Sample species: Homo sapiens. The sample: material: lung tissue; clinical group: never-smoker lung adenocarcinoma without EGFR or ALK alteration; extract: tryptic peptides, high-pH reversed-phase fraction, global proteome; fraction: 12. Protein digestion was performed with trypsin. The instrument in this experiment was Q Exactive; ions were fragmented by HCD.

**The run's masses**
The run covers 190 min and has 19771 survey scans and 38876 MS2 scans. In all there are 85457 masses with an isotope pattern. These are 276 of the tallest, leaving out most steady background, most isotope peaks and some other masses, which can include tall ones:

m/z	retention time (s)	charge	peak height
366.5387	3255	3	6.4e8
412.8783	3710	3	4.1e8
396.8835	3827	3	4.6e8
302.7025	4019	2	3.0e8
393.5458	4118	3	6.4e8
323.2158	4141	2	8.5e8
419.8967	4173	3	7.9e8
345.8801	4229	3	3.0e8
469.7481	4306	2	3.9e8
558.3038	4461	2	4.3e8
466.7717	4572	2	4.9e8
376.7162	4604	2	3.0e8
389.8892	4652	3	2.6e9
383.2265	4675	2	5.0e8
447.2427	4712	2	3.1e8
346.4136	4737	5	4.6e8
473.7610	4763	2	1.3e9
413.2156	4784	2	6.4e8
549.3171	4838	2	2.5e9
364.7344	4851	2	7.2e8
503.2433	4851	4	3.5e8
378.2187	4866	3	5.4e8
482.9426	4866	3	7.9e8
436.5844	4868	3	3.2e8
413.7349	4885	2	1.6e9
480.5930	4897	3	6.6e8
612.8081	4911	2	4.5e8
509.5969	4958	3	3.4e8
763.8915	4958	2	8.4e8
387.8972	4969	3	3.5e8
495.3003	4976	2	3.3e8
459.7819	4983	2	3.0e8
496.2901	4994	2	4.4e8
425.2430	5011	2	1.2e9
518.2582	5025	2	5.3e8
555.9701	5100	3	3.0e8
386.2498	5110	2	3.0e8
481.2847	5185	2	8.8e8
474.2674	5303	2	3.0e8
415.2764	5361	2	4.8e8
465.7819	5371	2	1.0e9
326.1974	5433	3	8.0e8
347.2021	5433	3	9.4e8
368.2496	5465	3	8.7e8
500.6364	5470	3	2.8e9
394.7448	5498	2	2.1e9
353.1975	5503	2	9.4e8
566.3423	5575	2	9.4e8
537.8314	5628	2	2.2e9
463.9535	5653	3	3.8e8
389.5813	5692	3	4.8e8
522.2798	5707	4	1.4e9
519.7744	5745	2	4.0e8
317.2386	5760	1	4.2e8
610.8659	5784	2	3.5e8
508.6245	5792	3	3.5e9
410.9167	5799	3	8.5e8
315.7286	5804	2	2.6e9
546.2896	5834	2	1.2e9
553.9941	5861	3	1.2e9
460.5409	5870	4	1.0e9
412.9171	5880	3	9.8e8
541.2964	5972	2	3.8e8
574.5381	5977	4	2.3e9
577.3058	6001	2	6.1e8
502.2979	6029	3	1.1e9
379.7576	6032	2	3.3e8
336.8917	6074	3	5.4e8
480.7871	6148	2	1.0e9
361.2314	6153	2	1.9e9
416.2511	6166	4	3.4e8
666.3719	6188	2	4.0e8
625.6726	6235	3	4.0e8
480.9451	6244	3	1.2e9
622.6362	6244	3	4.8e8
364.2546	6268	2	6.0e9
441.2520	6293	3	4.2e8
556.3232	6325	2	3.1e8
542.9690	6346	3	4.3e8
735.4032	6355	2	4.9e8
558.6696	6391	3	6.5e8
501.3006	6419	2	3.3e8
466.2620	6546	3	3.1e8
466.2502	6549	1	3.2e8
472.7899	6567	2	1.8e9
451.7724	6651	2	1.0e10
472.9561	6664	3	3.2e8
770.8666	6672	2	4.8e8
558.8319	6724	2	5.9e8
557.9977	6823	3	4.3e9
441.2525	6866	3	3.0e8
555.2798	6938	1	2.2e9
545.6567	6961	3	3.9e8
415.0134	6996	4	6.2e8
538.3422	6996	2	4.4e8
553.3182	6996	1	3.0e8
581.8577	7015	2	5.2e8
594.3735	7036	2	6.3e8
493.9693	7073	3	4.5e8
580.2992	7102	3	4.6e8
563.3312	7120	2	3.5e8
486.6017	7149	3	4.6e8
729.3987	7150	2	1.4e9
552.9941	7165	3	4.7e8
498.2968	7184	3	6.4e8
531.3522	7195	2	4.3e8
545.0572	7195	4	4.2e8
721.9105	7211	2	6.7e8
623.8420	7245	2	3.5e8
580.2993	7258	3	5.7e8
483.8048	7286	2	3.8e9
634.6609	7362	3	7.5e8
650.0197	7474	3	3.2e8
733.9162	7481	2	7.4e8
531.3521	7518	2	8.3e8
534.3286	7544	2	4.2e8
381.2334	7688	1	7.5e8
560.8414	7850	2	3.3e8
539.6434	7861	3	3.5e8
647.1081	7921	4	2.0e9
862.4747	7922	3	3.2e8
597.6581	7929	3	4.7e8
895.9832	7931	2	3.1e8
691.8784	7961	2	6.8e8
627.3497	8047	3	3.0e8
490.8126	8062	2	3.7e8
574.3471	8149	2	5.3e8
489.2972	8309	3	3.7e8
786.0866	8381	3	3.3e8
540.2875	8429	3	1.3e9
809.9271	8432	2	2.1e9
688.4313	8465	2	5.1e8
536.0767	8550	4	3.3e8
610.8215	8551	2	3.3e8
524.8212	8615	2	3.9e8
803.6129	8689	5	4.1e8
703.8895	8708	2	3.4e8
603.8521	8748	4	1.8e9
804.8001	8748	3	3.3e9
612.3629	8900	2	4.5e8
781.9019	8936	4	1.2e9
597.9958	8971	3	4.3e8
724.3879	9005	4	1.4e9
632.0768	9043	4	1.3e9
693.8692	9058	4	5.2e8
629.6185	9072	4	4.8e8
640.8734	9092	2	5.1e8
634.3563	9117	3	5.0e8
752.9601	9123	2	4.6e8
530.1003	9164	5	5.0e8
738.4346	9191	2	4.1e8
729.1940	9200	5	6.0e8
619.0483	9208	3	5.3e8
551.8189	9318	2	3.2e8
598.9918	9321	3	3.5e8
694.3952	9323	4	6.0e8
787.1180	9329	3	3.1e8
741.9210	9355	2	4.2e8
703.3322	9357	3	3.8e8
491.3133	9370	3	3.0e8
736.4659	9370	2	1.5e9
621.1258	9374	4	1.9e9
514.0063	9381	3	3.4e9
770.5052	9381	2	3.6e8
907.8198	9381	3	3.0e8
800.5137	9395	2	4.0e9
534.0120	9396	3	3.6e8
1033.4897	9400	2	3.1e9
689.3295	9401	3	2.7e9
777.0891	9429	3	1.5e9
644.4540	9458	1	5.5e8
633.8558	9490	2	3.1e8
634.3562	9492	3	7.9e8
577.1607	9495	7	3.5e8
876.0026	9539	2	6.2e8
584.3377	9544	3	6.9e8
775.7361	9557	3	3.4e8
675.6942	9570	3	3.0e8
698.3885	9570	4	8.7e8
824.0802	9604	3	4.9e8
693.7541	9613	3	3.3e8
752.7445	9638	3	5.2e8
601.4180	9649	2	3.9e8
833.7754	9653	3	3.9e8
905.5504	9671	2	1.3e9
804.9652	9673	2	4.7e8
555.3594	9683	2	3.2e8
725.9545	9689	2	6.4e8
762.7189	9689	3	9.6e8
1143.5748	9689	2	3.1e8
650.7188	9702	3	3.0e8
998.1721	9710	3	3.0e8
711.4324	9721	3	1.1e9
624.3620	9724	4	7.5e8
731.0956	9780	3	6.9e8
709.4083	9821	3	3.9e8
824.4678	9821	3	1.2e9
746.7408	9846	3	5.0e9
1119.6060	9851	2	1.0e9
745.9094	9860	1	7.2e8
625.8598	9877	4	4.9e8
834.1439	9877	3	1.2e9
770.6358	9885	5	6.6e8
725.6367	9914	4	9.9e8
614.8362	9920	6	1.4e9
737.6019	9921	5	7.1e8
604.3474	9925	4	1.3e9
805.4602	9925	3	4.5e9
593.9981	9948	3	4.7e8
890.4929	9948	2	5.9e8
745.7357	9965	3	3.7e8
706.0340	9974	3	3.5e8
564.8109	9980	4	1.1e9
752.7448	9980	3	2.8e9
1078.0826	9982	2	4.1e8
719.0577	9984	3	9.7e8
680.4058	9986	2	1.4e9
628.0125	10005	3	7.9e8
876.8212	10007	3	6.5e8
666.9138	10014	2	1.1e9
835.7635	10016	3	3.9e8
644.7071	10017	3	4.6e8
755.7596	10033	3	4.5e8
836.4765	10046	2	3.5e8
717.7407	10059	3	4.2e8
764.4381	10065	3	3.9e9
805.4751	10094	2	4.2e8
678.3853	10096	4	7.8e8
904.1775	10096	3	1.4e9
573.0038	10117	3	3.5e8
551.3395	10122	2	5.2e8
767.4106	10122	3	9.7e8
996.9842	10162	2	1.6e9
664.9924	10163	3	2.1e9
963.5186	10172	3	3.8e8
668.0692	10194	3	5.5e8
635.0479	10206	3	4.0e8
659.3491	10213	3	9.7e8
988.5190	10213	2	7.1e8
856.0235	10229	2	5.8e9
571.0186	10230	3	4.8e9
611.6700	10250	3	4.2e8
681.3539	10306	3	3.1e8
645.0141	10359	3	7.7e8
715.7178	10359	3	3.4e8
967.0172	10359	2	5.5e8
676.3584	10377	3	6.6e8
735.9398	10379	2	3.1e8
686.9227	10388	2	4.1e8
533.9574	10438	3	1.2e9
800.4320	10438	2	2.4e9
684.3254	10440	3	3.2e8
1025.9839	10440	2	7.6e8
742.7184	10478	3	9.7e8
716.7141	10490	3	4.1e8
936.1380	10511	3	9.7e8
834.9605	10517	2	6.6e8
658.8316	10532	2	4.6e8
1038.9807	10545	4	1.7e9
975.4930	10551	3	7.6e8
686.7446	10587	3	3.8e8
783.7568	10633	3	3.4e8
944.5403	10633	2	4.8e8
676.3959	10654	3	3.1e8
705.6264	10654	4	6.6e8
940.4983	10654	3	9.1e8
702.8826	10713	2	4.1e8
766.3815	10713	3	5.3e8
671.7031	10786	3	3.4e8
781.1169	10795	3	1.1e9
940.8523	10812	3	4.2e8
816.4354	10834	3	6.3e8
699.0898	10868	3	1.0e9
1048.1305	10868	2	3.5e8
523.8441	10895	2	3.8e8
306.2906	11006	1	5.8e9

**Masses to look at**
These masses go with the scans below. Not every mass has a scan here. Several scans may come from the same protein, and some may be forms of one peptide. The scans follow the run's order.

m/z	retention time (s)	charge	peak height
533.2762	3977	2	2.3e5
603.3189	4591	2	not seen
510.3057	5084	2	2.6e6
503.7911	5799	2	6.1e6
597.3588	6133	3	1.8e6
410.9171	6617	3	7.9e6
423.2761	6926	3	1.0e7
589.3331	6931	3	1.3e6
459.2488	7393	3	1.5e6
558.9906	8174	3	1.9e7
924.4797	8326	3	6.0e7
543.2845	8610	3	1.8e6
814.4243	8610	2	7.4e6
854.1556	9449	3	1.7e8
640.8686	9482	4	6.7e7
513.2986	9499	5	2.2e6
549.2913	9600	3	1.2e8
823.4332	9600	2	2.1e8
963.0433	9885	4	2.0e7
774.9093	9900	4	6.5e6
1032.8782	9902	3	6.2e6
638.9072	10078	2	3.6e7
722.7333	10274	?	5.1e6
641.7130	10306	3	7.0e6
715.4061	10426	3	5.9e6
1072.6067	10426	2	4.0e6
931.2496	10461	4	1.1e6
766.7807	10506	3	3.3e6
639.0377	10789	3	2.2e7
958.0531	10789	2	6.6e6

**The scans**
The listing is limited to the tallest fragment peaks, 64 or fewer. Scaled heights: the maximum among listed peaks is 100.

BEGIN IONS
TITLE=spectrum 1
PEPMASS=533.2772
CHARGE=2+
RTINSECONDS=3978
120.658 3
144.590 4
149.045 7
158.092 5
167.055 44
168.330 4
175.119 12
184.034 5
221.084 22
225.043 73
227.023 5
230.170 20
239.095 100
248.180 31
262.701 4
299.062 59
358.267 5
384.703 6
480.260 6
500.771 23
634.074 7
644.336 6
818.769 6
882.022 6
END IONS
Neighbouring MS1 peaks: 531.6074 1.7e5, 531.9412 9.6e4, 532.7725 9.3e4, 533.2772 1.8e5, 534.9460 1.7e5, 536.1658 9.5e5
Ion assignments: none
Candidates, best first: no peptide assigned

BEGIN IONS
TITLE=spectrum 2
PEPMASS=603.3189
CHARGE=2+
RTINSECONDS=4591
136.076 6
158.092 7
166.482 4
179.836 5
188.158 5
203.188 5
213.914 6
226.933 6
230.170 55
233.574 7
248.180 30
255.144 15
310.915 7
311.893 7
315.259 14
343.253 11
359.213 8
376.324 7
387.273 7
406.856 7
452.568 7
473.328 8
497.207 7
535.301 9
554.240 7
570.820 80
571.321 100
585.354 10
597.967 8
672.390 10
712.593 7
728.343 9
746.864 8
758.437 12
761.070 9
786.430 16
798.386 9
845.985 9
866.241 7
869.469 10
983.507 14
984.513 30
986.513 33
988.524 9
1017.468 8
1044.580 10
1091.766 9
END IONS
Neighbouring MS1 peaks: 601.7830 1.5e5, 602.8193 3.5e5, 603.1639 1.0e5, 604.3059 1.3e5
Ion assignments:
b1 343.253
b3 585.354
b4 672.390
b5 786.430
y1-NH3 158.092
y2-NH3 255.144
y7-CH4SO 798.386
b6-CH4SO 869.469
a1 315.259
a5 758.437
p-CH4SO++ 570.820
whole tag 230.170
p-CH4SO++ isotope 571.321
Candidates, best first:
- [+229.1629]-IQNSNM[+15.9949]PR with an M+1 precursor: 55%
- other: 45%
From: Guanylate-binding protein 4 (GBP4, Q96PP9), if the peptide is right

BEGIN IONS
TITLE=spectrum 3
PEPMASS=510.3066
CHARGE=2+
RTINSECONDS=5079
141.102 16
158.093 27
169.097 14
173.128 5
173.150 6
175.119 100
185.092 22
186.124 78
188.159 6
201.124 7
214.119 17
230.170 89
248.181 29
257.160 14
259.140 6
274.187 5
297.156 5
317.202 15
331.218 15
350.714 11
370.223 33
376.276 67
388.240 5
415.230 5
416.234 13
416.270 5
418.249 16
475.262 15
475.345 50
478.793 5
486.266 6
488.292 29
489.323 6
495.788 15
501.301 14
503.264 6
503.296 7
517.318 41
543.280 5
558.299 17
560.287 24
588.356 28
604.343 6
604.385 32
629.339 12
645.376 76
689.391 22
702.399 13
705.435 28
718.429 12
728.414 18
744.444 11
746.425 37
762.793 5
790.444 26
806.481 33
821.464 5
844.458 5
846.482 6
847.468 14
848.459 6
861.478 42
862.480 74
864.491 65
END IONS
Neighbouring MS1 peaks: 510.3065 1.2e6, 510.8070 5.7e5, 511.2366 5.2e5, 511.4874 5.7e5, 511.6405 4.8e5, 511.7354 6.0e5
Ion assignments:
y1 175.119
y2 274.187
y5 503.296
y7 689.391
b1 331.218
b2 418.249
b3 517.318
b4 588.356
b5 645.376
b6 746.425
y1-NH3 158.093
y2-NH3 257.160
y4-NH3 415.230
y5-NH3 486.266
b6-H2O 728.414
a3 489.323
a6 718.429
p-H2O++ 501.301
whole tag 230.170
Candidates, best first:
- [+229.1629]-TSVAGTVR: 99%
From: NAD-dependent protein deacetylase sirtuin-1 (SIRT1, Q96EB6)

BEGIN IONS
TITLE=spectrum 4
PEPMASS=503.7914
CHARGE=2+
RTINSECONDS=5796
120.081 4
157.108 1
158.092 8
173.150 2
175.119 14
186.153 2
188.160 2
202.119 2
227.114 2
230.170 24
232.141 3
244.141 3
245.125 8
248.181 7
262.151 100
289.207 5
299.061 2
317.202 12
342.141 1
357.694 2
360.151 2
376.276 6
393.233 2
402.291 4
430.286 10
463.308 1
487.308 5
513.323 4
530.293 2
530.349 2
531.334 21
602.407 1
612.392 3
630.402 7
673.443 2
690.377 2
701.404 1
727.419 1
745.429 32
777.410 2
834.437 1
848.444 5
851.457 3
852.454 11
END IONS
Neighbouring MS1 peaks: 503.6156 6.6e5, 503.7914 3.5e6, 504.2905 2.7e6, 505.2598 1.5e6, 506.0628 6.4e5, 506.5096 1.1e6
Ion assignments:
y1 175.119
y2 262.151
y6 690.377
b1 317.202
b2 430.286
b3 531.334
b4 630.402
b5 745.429
y1-H2O 157.108
y1-NH3 158.092
y2-H2O 244.141
y2-NH3 245.125
y3-NH3 360.151
b3-H2O 513.323
b4-H2O 612.392
b5-H2O 727.419
a1 289.207
a2 402.291
a4 602.407
whole tag 230.170
Candidates, best first:
- [+229.1629]-SLTVDSR: 99%
From: Inter-alpha-trypsin inhibitor heavy chain H4 (ITIH4, Q14624)

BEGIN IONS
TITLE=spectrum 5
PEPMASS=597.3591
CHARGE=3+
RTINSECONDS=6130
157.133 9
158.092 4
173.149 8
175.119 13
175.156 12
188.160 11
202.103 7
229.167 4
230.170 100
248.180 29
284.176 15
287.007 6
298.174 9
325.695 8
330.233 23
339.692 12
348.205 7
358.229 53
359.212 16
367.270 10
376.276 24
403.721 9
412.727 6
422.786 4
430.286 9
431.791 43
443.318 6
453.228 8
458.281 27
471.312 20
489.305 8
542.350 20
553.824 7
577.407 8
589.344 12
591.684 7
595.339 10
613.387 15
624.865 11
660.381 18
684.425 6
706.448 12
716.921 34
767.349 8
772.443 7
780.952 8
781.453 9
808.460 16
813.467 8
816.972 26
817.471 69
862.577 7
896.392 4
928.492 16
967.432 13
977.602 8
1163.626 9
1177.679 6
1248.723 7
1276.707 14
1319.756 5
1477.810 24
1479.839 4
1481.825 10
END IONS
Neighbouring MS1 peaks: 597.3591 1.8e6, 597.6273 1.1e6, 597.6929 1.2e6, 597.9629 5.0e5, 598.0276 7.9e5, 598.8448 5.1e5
Ion assignments:
y1 376.276
y2++ 367.270
y3 862.577
y3++ 431.791
y4 977.602
y4++ 489.305
y5++ 553.824
y6 1177.679
y6++ 589.344
y7 1248.723
y7++ 624.865
y8 1319.756
y8++ 660.381
y9++ 716.921
b1 358.229
b2 471.312
b3 542.350
b4 613.387
b5 684.425
b6 813.467
b7 928.492
y3-H2O++ 422.786
a1 330.233
a2 443.318
p-NH3+++ 591.684
whole tag 230.170
Candidates, best first:
- [+229.1629]-QLAAAEDEK[+229.1629]K[+229.1629]: 99%
From: Protein bicaudal D homolog 2 (BICD2, Q8TD16) (or a close relative)
Probably mixed in: [+229.1629]-EVHTQAENAEFMR (3+, m/z 597.63): y1 175.119, y3 453.228, b2 458.281, b3 595.339, y6 767.349, y7 896.392, y8 967.432

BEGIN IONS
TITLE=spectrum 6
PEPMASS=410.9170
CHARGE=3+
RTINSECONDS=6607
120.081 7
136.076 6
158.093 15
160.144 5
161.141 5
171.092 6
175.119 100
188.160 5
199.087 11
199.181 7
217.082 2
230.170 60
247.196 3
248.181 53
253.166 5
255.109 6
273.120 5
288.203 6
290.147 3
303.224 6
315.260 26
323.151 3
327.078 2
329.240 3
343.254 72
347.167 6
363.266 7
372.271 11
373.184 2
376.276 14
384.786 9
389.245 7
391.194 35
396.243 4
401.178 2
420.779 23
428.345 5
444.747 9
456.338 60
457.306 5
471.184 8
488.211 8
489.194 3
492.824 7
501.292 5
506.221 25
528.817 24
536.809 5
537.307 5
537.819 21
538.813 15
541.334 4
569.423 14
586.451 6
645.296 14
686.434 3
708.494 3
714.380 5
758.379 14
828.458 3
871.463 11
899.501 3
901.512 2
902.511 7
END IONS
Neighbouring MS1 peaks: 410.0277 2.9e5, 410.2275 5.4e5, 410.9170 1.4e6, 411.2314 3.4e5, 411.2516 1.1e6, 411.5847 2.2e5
Ion assignments:
y1 175.119
y2 290.147
y3 391.194
y4 506.221
y7++ 444.747
b1 343.254
b2 456.338
b3 569.423
b4++ 363.266
b5++ 420.779
b7++ 528.817
y1-NH3 158.093
y2-NH3 273.120
y3-H2O 373.184
y4-H2O 488.211
y4-NH3 489.194
y5-NH3 645.296
y5-NH3++ 323.151
y6-NH3 758.379
y7-NH3 871.463
b4-NH3 708.494
a1 315.260
a2 428.345
internal-DT 217.082
whole tag 230.170
Candidates, best first:
- [+229.1629]-LLLRDTDR: 99%
From: Inter-alpha-trypsin inhibitor heavy chain H4 (ITIH4, Q14624)

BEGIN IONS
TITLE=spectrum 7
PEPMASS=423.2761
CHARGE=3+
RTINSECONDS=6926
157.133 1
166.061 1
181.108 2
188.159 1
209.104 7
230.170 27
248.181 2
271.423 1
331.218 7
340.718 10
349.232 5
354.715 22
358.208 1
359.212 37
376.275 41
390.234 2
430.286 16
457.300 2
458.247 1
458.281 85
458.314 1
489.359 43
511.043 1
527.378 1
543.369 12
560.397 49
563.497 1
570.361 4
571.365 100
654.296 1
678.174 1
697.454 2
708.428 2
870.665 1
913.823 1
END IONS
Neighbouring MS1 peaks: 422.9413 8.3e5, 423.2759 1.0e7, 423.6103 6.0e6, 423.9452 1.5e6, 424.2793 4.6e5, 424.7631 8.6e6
Ion assignments:
y1 376.275
y2 489.359
y3 560.397
y4 697.454
y4++ 349.232
b1 359.212
b2 458.281
b3 571.365
b4 708.428
b4++ 354.715
b5++ 390.234
y4-NH3++ 340.718
a1 331.218
a2 430.286
a3 543.369
internal-HA-CO 181.108
internal-HA 209.104
whole tag 230.170
Candidates, best first:
- [+229.1629]-EVLHALK[+229.1629]: 99%
From: m-AAA protease-interacting protein 1, mitochondrial (MAIP1, Q8WWC4)

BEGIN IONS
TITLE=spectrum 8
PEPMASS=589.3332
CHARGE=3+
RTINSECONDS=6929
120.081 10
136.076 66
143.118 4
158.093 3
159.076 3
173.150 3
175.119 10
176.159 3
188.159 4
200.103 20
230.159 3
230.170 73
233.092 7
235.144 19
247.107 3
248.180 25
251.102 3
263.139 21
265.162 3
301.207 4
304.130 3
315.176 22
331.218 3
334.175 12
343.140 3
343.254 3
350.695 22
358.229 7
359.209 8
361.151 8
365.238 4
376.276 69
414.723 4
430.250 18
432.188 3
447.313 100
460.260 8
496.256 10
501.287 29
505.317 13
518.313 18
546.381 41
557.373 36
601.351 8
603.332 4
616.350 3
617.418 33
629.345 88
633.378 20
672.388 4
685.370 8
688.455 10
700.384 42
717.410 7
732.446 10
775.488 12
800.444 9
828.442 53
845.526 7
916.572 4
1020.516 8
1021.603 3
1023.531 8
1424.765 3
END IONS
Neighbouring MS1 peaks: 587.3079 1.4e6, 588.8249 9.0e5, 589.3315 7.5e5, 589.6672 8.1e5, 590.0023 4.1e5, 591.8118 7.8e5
Ion assignments:
y1 376.276
y2 447.313
y3 546.381
y4 617.418
y5 688.455
y6 775.488
b1 301.207
b2 430.250
b3 501.287
b4 629.345
b5 700.384
b6 828.442
a4 601.351
a5 672.388
a6 800.444
internal-SA 159.076
internal-AQ 200.103
internal-YS-H2O 233.092
internal-YS 251.102
Y immonium 136.076
whole tag 230.170
Candidates, best first:
- [+229.1629]-AEAQAQYSAAVAK[+229.1629]: 99%
From: Inter-alpha-trypsin inhibitor heavy chain H4 (ITIH4, Q14624)

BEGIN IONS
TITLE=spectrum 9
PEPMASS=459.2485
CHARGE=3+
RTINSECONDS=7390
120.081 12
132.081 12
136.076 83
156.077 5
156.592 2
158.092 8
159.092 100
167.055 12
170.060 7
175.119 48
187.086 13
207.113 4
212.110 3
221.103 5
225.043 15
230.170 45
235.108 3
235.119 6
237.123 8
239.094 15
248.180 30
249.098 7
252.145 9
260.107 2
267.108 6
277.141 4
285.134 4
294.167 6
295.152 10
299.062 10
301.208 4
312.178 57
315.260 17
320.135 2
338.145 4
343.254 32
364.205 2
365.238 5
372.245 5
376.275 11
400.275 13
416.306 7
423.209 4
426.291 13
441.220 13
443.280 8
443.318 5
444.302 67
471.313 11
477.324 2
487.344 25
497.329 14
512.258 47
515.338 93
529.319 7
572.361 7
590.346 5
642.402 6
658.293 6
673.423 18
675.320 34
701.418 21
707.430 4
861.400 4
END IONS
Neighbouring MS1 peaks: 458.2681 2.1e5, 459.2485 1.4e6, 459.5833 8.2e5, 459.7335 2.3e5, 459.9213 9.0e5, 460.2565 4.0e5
Ion assignments:
y1 175.119
y2 312.178
y2++ 156.592
y3 441.220
y4 512.258
y5 675.320
y6 861.400
b1 343.254
b2 444.302
b3 515.338
b4 701.418
y1-NH3 158.092
y2-H2O 294.167
y2-NH3 295.152
y3-H2O 423.209
y3-H2O++ 212.110
y5-NH3 658.293
b2-H2O 426.291
b3-H2O 497.329
a1 315.260
a2 416.306
a3 487.344
a4 673.423
internal-YA-CO 207.113
internal-YA 235.108
internal-EH-H2O 249.098
internal-EH 267.108
internal-AEH-H2O 320.135
internal-AEH 338.145
Y immonium 136.076
W immonium 159.092
whole tag 230.170
Candidates, best first:
- [+229.1629]-ITAWYAEHR: 99%
From: Merlin (NF2, P35240)

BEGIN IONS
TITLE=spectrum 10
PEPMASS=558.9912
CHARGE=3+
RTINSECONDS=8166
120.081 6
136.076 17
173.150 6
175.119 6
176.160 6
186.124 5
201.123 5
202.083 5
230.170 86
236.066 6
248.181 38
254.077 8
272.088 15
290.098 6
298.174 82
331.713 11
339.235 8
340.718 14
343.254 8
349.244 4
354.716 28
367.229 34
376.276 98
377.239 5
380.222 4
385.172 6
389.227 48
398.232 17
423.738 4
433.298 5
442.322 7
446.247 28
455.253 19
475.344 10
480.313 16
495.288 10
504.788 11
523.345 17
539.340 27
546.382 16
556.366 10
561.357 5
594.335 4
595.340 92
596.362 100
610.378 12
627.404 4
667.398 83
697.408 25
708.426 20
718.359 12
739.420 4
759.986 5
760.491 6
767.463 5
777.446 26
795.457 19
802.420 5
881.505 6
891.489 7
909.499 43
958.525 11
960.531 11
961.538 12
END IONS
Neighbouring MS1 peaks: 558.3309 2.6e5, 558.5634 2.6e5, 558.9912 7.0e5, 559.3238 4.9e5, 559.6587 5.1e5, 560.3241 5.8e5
Ion assignments:
y1 376.276
y2 539.340
y3 596.362
y4 667.398
b1 367.229
b2 480.313
b3 595.340
b3++ 298.174
b4 708.426
b4++ 354.716
b5 795.457
b5++ 398.232
b6 909.499
b6++ 455.253
b7++ 504.788
b5-H2O 777.446
b5-H2O++ 389.227
b6-H2O 891.489
b6-H2O++ 446.247
a1 339.235
a5 767.463
a6 881.505
internal-LS 201.123
internal-SN 202.083
Y immonium 136.076
whole tag 230.170
Candidates, best first:
- [+229.1629]-HLDLSNVAGYK[+229.1629]: 99%
From: Protein kinase C and casein kinase substrate in neurons protein 2 (PACSIN2, Q9UNF0)

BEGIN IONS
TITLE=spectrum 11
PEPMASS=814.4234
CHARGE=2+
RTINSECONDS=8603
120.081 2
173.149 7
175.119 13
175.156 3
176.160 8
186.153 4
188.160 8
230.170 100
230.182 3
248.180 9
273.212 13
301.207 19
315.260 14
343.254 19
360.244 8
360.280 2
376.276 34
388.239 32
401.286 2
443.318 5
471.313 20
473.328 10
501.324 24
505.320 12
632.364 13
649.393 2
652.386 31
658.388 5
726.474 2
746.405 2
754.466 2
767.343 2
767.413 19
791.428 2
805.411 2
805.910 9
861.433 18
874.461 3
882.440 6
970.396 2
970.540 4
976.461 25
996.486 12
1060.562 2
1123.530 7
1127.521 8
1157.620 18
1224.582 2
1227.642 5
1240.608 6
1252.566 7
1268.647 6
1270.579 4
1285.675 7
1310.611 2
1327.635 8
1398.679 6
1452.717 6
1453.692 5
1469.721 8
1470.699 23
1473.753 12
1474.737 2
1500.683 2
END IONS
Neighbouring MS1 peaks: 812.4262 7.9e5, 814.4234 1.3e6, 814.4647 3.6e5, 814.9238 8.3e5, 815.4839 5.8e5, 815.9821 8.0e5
Ion assignments:
y1 376.276
y2 505.320
y3 652.386
y4 767.413
y5 882.440
y6 996.486
y7 1127.521
y8 1240.608
y9 1327.635
b1 301.207
b2 388.239
b3 501.324
b4 632.364
b5 746.405
b6 861.433
b7 976.461
b8 1123.530
b9 1252.566
y9-NH3 1310.611
a1 273.212
a2 360.244
a3 473.328
a9 1224.582
p-H2O++ 805.411
p-NH3++ 805.910
F immonium 120.081
whole tag 230.170
Candidates, best first:
- [+229.1629]-ASLMNDDFEK[+229.1629]: 99%
From: Protein kinase C and casein kinase substrate in neurons protein 2 (PACSIN2, Q9UNF0)

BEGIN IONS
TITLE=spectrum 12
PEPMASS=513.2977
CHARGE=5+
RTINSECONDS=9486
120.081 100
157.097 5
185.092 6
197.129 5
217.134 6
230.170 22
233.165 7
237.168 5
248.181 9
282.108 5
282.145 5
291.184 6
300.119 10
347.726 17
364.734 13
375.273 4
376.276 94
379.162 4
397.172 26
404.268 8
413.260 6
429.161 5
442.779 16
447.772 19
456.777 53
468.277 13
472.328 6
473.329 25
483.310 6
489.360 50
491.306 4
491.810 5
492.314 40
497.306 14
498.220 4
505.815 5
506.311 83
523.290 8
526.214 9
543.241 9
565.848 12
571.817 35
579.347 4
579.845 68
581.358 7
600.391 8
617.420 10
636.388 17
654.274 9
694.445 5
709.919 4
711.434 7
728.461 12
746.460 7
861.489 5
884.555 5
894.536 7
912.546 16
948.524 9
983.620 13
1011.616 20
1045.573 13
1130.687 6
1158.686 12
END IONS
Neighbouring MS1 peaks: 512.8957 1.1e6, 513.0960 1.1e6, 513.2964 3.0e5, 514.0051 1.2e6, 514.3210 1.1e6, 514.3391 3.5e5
Ion assignments:
y1 376.276
y2 489.360
y3 617.420
y4 746.460
y5 861.489
y6 948.524
y7 1045.573
y7++ 523.290
y8++ 571.817
b5 728.461
b5++ 364.734
b6++ 413.260
b7 912.546
b7++ 456.777
b8 1011.616
b8++ 506.311
b9 1158.686
b9++ 579.845
b10++ 636.388
b11++ 709.919
y3-NH3 600.391
b5-NH3 711.434
b7-H2O 894.536
b7-H2O++ 447.772
b8-H2O++ 497.306
a7 884.555
a8 983.620
a9 1130.687
internal-PS-CO 157.097
internal-PS 185.092
internal-PSD-H2O 282.108
internal-PPS 282.145
internal-PSD 300.119
internal-PPSD 397.172
internal-PSDE 429.161
internal-PPSDE 526.214
internal-PPSDEQ 654.274
F immonium 120.081
whole tag 230.170
Candidates, best first:
- [+229.1629]-RTVAAPSVFIFPPSDEQLK[+229.1629] with an M+2 precursor: 99%
From: Immunoglobulin kappa constant (IGKC, P01834)

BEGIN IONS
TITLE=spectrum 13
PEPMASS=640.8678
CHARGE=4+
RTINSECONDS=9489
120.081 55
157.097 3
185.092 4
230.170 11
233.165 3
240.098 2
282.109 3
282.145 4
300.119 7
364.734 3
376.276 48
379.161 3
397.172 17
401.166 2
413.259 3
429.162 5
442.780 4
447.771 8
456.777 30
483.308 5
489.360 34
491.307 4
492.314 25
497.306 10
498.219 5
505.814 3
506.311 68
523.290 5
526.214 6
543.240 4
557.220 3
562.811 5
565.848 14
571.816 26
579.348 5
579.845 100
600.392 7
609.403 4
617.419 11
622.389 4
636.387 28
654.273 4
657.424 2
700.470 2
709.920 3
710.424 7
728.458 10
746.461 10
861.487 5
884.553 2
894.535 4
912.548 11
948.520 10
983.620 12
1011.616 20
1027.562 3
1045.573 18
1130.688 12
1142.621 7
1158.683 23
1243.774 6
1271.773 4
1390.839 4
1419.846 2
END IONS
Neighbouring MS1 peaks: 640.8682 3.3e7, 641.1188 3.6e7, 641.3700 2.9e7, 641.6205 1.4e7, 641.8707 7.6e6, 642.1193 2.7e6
Ion assignments:
y1 376.276
y2 489.360
y3 617.419
y4 746.461
y5 861.487
y6 948.520
y7 1045.573
y7++ 523.290
y8 1142.621
y8++ 571.816
b4 657.424
b5 728.458
b5++ 364.734
b6++ 413.259
b7 912.548
b7++ 456.777
b8 1011.616
b8++ 506.311
b9 1158.683
b9++ 579.845
b10 1271.773
b10++ 636.387
b11++ 709.920
y3-NH3 600.392
y7-H2O 1027.562
y8-H2O++ 562.811
b7-H2O 894.535
b7-H2O++ 447.771
b8-H2O++ 497.306
a5 700.470
a7 884.553
a8 983.620
a9 1130.688
a10 1243.774
internal-PS-CO 157.097
internal-PS 185.092
internal-PSD-H2O 282.109
internal-PPS 282.145
internal-PSD 300.119
internal-PPSD 397.172
internal-PSDE 429.162
internal-PPSDE 526.214
internal-PSDEQ 557.220
internal-PPSDEQ 654.273
F immonium 120.081
whole tag 230.170
Candidates, best first:
- [+229.1629]-RTVAAPSVFIFPPSDEQLK[+229.1629]: 99%
From: Immunoglobulin kappa constant (IGKC, P01834)

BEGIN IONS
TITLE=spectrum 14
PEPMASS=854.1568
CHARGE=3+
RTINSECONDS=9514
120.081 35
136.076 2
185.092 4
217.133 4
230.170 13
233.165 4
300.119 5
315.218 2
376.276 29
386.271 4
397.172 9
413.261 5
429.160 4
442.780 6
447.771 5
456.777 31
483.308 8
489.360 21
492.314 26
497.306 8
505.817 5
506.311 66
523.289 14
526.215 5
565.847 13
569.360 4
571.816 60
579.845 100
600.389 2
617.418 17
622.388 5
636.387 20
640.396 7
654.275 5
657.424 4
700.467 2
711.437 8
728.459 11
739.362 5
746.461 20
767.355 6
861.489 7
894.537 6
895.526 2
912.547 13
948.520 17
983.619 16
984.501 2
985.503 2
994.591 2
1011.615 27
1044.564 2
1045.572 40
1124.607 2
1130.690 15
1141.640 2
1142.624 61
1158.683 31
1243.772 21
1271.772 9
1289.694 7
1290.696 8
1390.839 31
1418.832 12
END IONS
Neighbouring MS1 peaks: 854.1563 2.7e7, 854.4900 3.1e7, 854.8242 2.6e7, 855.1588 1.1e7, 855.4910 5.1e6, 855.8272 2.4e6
Same neutral mass as scan 13, at another charge and at about the same time. Shared peaks include scan 13's y3, y4, y5, y6, y7, y7++, y8 and y8++.
Ion assignments:
y1 376.276
y2 489.360
y3 617.418
y4 746.461
y5 861.489
y6 948.520
y7 1045.572
y7++ 523.289
y8 1142.624
y8++ 571.816
y9 1289.694
b1 386.271
b4 657.424
b5 728.459
b6++ 413.261
b7 912.547
b7++ 456.777
b8 1011.615
b8++ 506.311
b9 1158.683
b9++ 579.845
b10 1271.772
b10++ 636.387
b11 1418.832
y3-NH3 600.389
y8-H2O 1124.607
b3-NH3 569.360
b4-NH3 640.396
b5-NH3 711.437
b7-H2O 894.537
b7-NH3 895.526
b7-H2O++ 447.771
b8-NH3 994.591
b8-H2O++ 497.306
a5 700.467
a8 983.619
a9 1130.690
a10 1243.772
a11 1390.839
internal-PS 185.092
internal-PSD 300.119
internal-PPSD 397.172
internal-PSDE 429.160
internal-PPSDE 526.215
internal-PPSDEQ 654.275
F immonium 120.081
whole tag 230.170
y9 isotope 1290.696
Candidates, best first:
- [+229.1629]-RTVAAPSVFIFPPSDEQLK[+229.1629]: 99%
From: Immunoglobulin kappa constant (IGKC, P01834)

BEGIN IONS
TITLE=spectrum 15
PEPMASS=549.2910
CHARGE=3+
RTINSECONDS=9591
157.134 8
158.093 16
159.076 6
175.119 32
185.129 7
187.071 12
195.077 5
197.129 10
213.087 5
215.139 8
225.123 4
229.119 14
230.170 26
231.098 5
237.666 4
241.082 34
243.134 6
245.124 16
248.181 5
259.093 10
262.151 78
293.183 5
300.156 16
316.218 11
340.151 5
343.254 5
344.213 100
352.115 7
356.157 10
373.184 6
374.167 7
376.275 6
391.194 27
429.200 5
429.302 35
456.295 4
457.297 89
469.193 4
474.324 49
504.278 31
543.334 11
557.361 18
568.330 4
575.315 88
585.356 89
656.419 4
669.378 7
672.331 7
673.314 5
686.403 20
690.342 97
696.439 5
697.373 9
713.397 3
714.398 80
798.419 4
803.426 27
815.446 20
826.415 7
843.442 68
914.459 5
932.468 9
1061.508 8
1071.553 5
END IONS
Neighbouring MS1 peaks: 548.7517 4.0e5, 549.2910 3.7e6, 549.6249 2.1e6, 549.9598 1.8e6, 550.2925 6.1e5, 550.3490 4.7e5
Ion assignments:
y1 175.119
y2 262.151
y3 391.194
y4 504.278
y5 575.315
y6 690.342
y7 803.426
y8 932.468
y9 1061.508
b1 344.213
b2 457.297
b3 585.356
b4 714.398
b5 843.442
b7 1071.553
y1-NH3 158.093
y2-NH3 245.124
y3-H2O 373.184
y3-NH3 374.167
y6-H2O 672.331
y6-NH3 673.314
y8-H2O 914.459
b3-NH3 568.330
b4-NH3 697.373
b5-NH3 826.415
a1 316.218
a2 429.302
a3 557.361
a4 686.403
a5 815.446
internal-AL-CO 157.134
internal-DA-CO 159.076
internal-AL 185.129
internal-DA 187.071
internal-EI-CO 215.139
internal-EI-H2O 225.123
internal-ID 229.119
internal-EE-CO 231.098
internal-EE-H2O 241.082
internal-EI 243.134
internal-EE 259.093
internal-IDA 300.156
internal-EIDA 429.200
whole tag 230.170
Candidates, best first:
- [+229.1629]-NLQEEIDALESR: 99%
From: Prefoldin subunit 4 (PFDN4, Q9NQP4)

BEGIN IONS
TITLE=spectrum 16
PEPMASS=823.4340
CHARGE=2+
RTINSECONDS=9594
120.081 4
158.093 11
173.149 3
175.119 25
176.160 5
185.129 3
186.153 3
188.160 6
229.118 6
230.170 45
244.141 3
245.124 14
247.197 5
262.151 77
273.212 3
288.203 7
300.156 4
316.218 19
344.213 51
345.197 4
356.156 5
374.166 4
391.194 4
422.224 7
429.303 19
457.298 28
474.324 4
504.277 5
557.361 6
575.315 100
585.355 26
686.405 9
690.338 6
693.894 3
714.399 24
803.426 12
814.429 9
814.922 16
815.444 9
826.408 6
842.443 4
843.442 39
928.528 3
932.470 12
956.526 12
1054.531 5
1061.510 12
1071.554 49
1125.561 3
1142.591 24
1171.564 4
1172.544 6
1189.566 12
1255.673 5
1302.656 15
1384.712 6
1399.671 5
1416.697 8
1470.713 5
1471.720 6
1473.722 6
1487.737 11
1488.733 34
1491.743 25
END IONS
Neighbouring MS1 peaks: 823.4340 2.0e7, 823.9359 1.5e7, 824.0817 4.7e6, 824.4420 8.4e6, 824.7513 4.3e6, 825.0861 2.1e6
Same neutral mass as scan 15, at another charge and at about the same time. Recurring here: scan 15's y2, y3, y4, y5, y6, y7, y8 and y9.
Ion assignments:
y1 175.119
y2 262.151
y3 391.194
y4 504.277
y5 575.315
y6 690.338
y7 803.426
y8 932.470
y9 1061.510
y10 1189.566
y11 1302.656
b1 344.213
b2 457.298
b3 585.355
b4 714.399
b5 843.442
b6 956.526
b7 1071.554
b8 1142.591
b9 1255.673
b10 1384.712
y1-NH3 158.093
y2-H2O 244.141
y2-NH3 245.124
y3-NH3 374.166
y10-H2O 1171.564
y10-NH3 1172.544
b5-NH3 826.408
b7-NH3 1054.531
b8-NH3 1125.561
a1 316.218
a2 429.303
a3 557.361
a4 686.405
a5 815.444
a6 928.528
p-H2O++ 814.429
p-NH3++ 814.922
internal-AL 185.129
internal-ID 229.118
internal-IDA 300.156
whole tag 230.170
Candidates, best first:
- [+229.1629]-NLQEEIDALESR: 99%
From: Prefoldin subunit 4 (PFDN4, Q9NQP4)

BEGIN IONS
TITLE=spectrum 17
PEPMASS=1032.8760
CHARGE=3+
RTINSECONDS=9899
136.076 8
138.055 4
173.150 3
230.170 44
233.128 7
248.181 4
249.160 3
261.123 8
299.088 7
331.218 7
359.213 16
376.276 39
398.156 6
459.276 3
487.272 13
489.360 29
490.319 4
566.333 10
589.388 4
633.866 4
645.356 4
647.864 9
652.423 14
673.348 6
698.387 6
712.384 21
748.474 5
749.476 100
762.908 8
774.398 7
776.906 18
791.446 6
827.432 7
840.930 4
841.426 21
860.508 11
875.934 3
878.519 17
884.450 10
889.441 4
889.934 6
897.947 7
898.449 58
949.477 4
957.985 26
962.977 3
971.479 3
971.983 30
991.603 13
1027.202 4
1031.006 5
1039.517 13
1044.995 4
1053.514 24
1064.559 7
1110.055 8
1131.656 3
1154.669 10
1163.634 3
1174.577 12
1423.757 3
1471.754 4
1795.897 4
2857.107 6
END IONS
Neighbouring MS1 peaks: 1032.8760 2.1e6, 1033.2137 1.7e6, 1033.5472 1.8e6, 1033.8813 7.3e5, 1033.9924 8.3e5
Ion assignments:
y1 376.276
y2 489.360
y3 652.423
y4 749.476
y5 878.519
y6 991.603
y7 1154.669
b1 359.213
b2 487.272
b3 673.348
b4 774.398
b5 1131.656
b5++ 566.333
b6++ 647.864
b7 1423.757
b7++ 712.384
b8++ 776.906
b9++ 841.426
b10 1795.897
b10++ 898.449
b11++ 971.983
b12++ 1053.514
b13++ 1110.055
b14++ 1174.577
y5-H2O 860.508
b10-H2O++ 889.441
b10-NH3++ 889.934
b11-H2O++ 962.977
b12-NH3++ 1044.995
a1 331.218
a2 459.276
a3 645.356
p-NH3+++ 1027.202
internal-PY-CO 233.128
internal-PY 261.123
Y immonium 136.076
whole tag 230.170
Candidates, best first:
- [+229.1629]-EQWTK[+229.1629]YEEENFYLEPYLK[+229.1629]: 99%
From: Cytochrome b-c1 complex subunit 7 (UQCRB, P14927)

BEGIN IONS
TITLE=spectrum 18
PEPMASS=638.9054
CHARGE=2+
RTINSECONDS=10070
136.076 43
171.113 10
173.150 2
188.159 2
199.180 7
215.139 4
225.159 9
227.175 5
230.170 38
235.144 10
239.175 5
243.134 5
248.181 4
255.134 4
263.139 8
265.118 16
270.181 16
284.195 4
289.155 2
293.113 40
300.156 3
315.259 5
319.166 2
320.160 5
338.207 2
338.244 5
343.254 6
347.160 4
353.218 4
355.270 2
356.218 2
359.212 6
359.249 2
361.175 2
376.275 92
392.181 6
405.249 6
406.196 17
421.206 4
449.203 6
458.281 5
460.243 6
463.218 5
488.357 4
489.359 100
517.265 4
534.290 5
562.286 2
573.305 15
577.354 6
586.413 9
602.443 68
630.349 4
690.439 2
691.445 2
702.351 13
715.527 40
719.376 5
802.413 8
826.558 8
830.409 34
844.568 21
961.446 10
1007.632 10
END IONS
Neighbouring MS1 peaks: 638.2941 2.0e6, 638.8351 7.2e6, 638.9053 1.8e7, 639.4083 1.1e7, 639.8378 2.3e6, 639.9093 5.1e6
Ion assignments:
y1 376.275
y2 489.359
y3 602.443
y4 715.527
y5 844.568
y6 1007.632
b2 171.113
b3 270.181
b5 562.286
y1-NH3 359.249
y5-H2O 826.558
a5 534.290
internal-LL-CO 199.180
internal-EL-CO 215.139
internal-LL 227.175
internal-VY-CO 235.144
internal-EL 243.134
internal-VY 263.139
internal-YE-CO 265.118
internal-YE 293.113
internal-GVY 320.160
internal-ELL-H2O 338.207
internal-ELL 356.218
internal-VYE 392.181
internal-YEL 406.196
internal-GVYE 449.203
Y immonium 136.076
whole tag 230.170
Candidates, best first:
- LGVYELLLK[+229.1629]: 99%
From: Inter-alpha-trypsin inhibitor heavy chain H4 (ITIH4, Q14624)

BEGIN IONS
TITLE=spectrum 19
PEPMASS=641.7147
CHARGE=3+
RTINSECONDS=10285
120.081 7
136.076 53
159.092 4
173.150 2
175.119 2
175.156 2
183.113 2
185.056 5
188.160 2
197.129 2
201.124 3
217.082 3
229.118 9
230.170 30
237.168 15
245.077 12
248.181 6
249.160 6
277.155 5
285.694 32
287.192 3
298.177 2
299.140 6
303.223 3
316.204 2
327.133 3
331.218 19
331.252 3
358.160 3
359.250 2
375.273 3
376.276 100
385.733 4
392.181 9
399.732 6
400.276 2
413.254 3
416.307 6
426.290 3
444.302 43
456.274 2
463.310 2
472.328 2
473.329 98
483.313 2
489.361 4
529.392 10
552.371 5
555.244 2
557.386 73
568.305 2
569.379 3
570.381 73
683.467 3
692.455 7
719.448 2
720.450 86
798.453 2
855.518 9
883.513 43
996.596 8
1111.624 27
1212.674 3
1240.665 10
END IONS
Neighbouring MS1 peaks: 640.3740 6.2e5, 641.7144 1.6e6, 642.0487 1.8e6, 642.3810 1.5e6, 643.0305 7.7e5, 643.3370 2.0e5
Ion assignments:
y1 376.276
y2 473.329
y2++ 237.168
y3 570.381
y3++ 285.694
y4 683.467
b1 331.218
b2 444.302
b3 557.386
b4 720.450
b5 883.513
b6 996.596
b7 1111.624
b8 1240.665
y1-NH3 359.250
y3-H2O 552.371
b2-H2O 426.290
a1 303.223
a2 416.307
a3 529.392
a4 692.455
a5 855.518
a8 1212.674
internal-LD-CO 201.124
internal-DE-CO 217.082
internal-LD 229.118
internal-DE 245.077
internal-IY-CO 249.160
internal-IY 277.155
internal-YY-CO 299.140
internal-YY 327.133
internal-LDE 358.160
internal-YLD 392.181
internal-YYLD 555.244
Y immonium 136.076
whole tag 230.170
Candidates, best first:
- [+229.1629]-TLIYYLDEIPPK[+229.1629]: 99%
From: Tumor-associated calcium signal transducer 2 (TACSTD2, P09758)

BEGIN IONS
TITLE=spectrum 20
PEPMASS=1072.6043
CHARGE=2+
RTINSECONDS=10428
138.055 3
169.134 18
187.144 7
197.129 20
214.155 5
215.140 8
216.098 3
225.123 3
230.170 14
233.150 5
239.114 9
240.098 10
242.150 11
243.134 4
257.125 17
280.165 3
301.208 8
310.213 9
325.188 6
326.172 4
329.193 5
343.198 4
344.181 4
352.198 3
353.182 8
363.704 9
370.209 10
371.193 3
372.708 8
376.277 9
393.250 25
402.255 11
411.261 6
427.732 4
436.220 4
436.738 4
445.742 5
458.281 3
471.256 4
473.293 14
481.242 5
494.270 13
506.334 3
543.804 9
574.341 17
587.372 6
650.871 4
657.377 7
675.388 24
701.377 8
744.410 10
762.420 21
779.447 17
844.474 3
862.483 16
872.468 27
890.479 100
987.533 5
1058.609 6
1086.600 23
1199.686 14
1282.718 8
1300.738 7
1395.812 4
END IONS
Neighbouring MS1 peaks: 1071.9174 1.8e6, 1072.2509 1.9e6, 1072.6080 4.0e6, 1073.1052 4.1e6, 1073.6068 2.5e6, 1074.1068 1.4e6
Ion assignments:
y2 233.150
y7 844.474
y9 1058.609
b1 301.208
b2 402.255
b3 473.293
b4 574.341
b5 675.388
b6 762.420
b7 890.479
b8 987.533
b9 1086.600
b10 1199.686
b11 1300.738
y2-H2O 215.140
y3-H2O 344.181
b5-H2O 657.377
b6-H2O 744.410
b7-H2O 872.468
b11-H2O 1282.718
b12-H2O 1395.812
a7 862.483
internal-PV-CO 169.134
internal-PV 197.129
internal-IQ-CO 214.155
internal-SQ 216.098
internal-IE-H2O 225.123
internal-IQ 242.150
internal-IE 243.134
internal-QQ 257.125
internal-PVL 310.213
internal-QPV 325.188
internal-TIQ 343.198
internal-QIE-H2O 353.182
internal-IQQ 370.209
internal-QIE 371.193
internal-PVLT 411.261
internal-TIQQ 471.256
whole tag 230.170
Candidates, best first:
- [+229.1629]-ATATTSQPVLTIQQIETI: 99%
From: Active breakpoint cluster region-related protein (ABR, Q12979)

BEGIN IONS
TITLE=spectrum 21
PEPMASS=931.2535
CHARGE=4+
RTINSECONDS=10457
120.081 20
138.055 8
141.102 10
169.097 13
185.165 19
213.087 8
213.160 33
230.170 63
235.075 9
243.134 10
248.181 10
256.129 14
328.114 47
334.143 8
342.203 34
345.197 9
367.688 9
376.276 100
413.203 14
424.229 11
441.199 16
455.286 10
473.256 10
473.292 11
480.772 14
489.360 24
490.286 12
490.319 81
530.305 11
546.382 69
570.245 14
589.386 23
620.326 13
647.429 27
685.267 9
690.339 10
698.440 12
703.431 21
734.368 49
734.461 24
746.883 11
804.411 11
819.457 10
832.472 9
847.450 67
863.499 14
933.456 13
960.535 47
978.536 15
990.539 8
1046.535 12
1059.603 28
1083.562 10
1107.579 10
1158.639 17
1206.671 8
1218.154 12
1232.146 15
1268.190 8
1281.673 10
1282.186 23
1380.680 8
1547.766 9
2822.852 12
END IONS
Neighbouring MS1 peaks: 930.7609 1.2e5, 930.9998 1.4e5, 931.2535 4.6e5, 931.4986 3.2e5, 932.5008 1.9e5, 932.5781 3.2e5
Ion assignments:
y1 376.276
y2 490.319
y3 589.386
y4 703.431
y5 832.472
y7 990.539
y9 1158.639
b1 345.197
b2 473.256
b3 620.326
b4 734.368
b5 847.450
b6 960.535
b7 1059.603
b8 1206.671
b16++ 1083.562
b19++ 1232.146
b20++ 1281.673
y2-NH3 473.292
a5 819.457
internal-PA-CO 141.102
internal-PA 169.097
internal-IV-CO 185.165
internal-IV 213.160
internal-PAS 256.129
F immonium 120.081
whole tag 230.170
b20++ isotope 1282.186
Candidates, best first:
- [+229.1629]-DQFNLIVFSTEATQWRPSLVPASAENVNK[+229.1629] with an M+2 precursor: 99%
From: Inter-alpha-trypsin inhibitor heavy chain H4 (ITIH4, Q14624)

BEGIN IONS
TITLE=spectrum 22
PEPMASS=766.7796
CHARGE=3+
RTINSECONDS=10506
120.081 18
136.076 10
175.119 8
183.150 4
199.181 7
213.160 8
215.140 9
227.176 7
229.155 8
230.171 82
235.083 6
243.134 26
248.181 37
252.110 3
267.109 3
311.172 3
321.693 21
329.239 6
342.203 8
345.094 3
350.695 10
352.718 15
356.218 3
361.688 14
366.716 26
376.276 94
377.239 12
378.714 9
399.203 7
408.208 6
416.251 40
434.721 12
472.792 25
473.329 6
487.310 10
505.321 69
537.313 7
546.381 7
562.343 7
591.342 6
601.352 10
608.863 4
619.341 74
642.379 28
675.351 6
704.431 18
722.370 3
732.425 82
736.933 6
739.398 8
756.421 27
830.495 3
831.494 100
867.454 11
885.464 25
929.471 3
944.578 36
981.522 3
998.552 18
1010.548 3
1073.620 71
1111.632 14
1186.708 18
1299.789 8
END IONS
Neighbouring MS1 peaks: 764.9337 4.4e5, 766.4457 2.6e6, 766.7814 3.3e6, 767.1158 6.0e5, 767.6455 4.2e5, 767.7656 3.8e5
Ion assignments:
y1 376.276
y2 505.321
y3 642.379
y3++ 321.693
y4 756.421
y4++ 378.714
y5 885.464
y6 998.552
y7 1111.632
b1 377.239
b3 619.341
b4 732.425
b5 831.494
b6 944.578
b7 1073.620
b8 1186.708
b9 1299.789
y2-H2O 487.310
y4-NH3 739.398
y5-H2O 867.454
y5-NH3++ 434.721
y6-NH3 981.522
a3 591.342
a4 704.431
internal-IL-CO 199.181
internal-IV 213.160
internal-IE-CO 215.140
internal-IL 227.176
internal-IE 243.134
internal-NH 252.110
internal-HE 267.109
internal-VIE 342.203
internal-IEI 356.218
F immonium 120.081
whole tag 230.171
Candidates, best first:
- [+229.1629]-FQNIVIEILIENHEK[+229.1629] with an M+1 precursor: 99%
From: Rho GTPase-activating protein 26 (ARHGAP26, Q9UNA1)

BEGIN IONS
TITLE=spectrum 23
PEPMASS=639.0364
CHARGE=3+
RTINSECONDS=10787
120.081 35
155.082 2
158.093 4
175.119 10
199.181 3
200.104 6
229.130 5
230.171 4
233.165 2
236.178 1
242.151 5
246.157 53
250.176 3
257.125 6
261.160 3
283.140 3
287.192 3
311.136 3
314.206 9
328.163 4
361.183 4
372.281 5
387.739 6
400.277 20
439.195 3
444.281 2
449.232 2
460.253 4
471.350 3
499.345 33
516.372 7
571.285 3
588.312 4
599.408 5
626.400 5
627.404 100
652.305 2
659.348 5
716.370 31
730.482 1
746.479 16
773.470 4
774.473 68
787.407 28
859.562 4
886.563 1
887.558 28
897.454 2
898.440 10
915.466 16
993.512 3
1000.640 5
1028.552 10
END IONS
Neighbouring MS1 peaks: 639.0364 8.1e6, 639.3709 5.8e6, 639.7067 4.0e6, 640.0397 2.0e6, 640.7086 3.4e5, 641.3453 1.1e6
Ion assignments:
y1 175.119
y2 246.157
y3 361.183
y4 460.253
y5 588.312
y6 659.348
y7 716.370
y8 787.407
y9 915.466
y10 1028.552
b1 287.192
b2 400.277
b3 499.345
b4 627.404
b5 774.473
b6 887.558
b7 1000.640
y1-NH3 158.093
y2-NH3 229.130
y5-NH3 571.285
y9-H2O 897.454
y9-NH3 898.440
y9-H2O++ 449.232
a2 372.281
a3 471.350
a4 599.408
a5 746.479
a6 859.562
internal-QA 200.104
internal-FL-CO 233.165
internal-LQ 242.151
internal-QAG 257.125
internal-FL 261.160
internal-QAGA 328.163
F immonium 120.081
whole tag 230.171
Candidates, best first:
- [+229.1629]-GLVQFLLQAGAQVDAR: 99%
From: NF-kappa-B inhibitor epsilon (NFKBIE, O00221)

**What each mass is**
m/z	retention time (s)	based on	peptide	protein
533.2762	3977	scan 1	no label	-
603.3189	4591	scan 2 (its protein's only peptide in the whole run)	[+229.1629]-IQNSNM[+15.9949]PR with an M+1 precursor (uncertain)	GBP4, if the peptide is right (rests on one peptide)
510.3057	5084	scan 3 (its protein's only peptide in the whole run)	[+229.1629]-TSVAGTVR	SIRT1 (rests on one peptide)
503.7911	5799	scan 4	[+229.1629]-SLTVDSR	ITIH4
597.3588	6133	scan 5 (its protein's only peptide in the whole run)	[+229.1629]-QLAAAEDEK[+229.1629]K[+229.1629]	BICD2 (or a close relative) (rests on one peptide)
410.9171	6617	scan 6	[+229.1629]-LLLRDTDR	ITIH4
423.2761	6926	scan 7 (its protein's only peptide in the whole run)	[+229.1629]-EVLHALK[+229.1629]	MAIP1 (rests on one peptide)
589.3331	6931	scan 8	[+229.1629]-AEAQAQYSAAVAK[+229.1629]	ITIH4
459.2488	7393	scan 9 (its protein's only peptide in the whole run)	[+229.1629]-ITAWYAEHR	NF2 (rests on one peptide)
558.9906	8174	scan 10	[+229.1629]-HLDLSNVAGYK[+229.1629]	PACSIN2
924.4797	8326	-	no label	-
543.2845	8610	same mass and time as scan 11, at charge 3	[+229.1629]-ASLMNDDFEK[+229.1629]	PACSIN2
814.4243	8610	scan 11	[+229.1629]-ASLMNDDFEK[+229.1629]	PACSIN2
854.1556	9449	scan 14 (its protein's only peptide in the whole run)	[+229.1629]-RTVAAPSVFIFPPSDEQLK[+229.1629]	IGKC (rests on one peptide)
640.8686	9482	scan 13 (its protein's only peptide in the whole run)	[+229.1629]-RTVAAPSVFIFPPSDEQLK[+229.1629]	IGKC (rests on one peptide)
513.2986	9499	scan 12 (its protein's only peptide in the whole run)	[+229.1629]-RTVAAPSVFIFPPSDEQLK[+229.1629] with an M+2 precursor	IGKC (rests on one peptide)
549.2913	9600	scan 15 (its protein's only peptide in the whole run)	[+229.1629]-NLQEEIDALESR	PFDN4 (rests on one peptide)
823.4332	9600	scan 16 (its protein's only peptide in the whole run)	[+229.1629]-NLQEEIDALESR	PFDN4 (rests on one peptide)
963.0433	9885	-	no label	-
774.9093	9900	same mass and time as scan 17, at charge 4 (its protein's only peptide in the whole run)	[+229.1629]-EQWTK[+229.1629]YEEENFYLEPYLK[+229.1629]	UQCRB (rests on one peptide)
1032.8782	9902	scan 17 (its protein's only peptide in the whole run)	[+229.1629]-EQWTK[+229.1629]YEEENFYLEPYLK[+229.1629]	UQCRB (rests on one peptide)
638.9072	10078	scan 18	LGVYELLLK[+229.1629]	ITIH4
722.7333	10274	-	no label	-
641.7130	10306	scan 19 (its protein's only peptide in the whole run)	[+229.1629]-TLIYYLDEIPPK[+229.1629]	TACSTD2 (rests on one peptide)
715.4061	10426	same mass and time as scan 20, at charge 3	[+229.1629]-ATATTSQPVLTIQQIETI	ABR
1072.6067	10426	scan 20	[+229.1629]-ATATTSQPVLTIQQIETI	ABR
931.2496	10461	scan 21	[+229.1629]-DQFNLIVFSTEATQWRPSLVPASAENVNK[+229.1629] with an M+2 precursor	ITIH4
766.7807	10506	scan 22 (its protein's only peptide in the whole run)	[+229.1629]-FQNIVIEILIENHEK[+229.1629] with an M+1 precursor	ARHGAP26 (rests on one peptide)
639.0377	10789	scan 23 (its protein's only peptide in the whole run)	[+229.1629]-GLVQFLLQAGAQVDAR	NFKBIE (rests on one peptide)
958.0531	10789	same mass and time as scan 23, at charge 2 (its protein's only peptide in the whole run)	[+229.1629]-GLVQFLLQAGAQVDAR	NFKBIE (rests on one peptide)

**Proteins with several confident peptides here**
- Scans 4, 6, 8, 18 and 21: 5 peptides of Inter-alpha-trypsin inhibitor heavy chain H4 (ITIH4, Q14624). These scans cover residues 37-43, 99-111, 154-162, 308-336 and 859-866 of its 930 residues.
- Scans 10 and 11: 2 peptides of Protein kinase C and casein kinase substrate in neurons protein 2 (PACSIN2, Q9UNF0). These scans cover residues 102-111 and 254-264 of its 486 residues.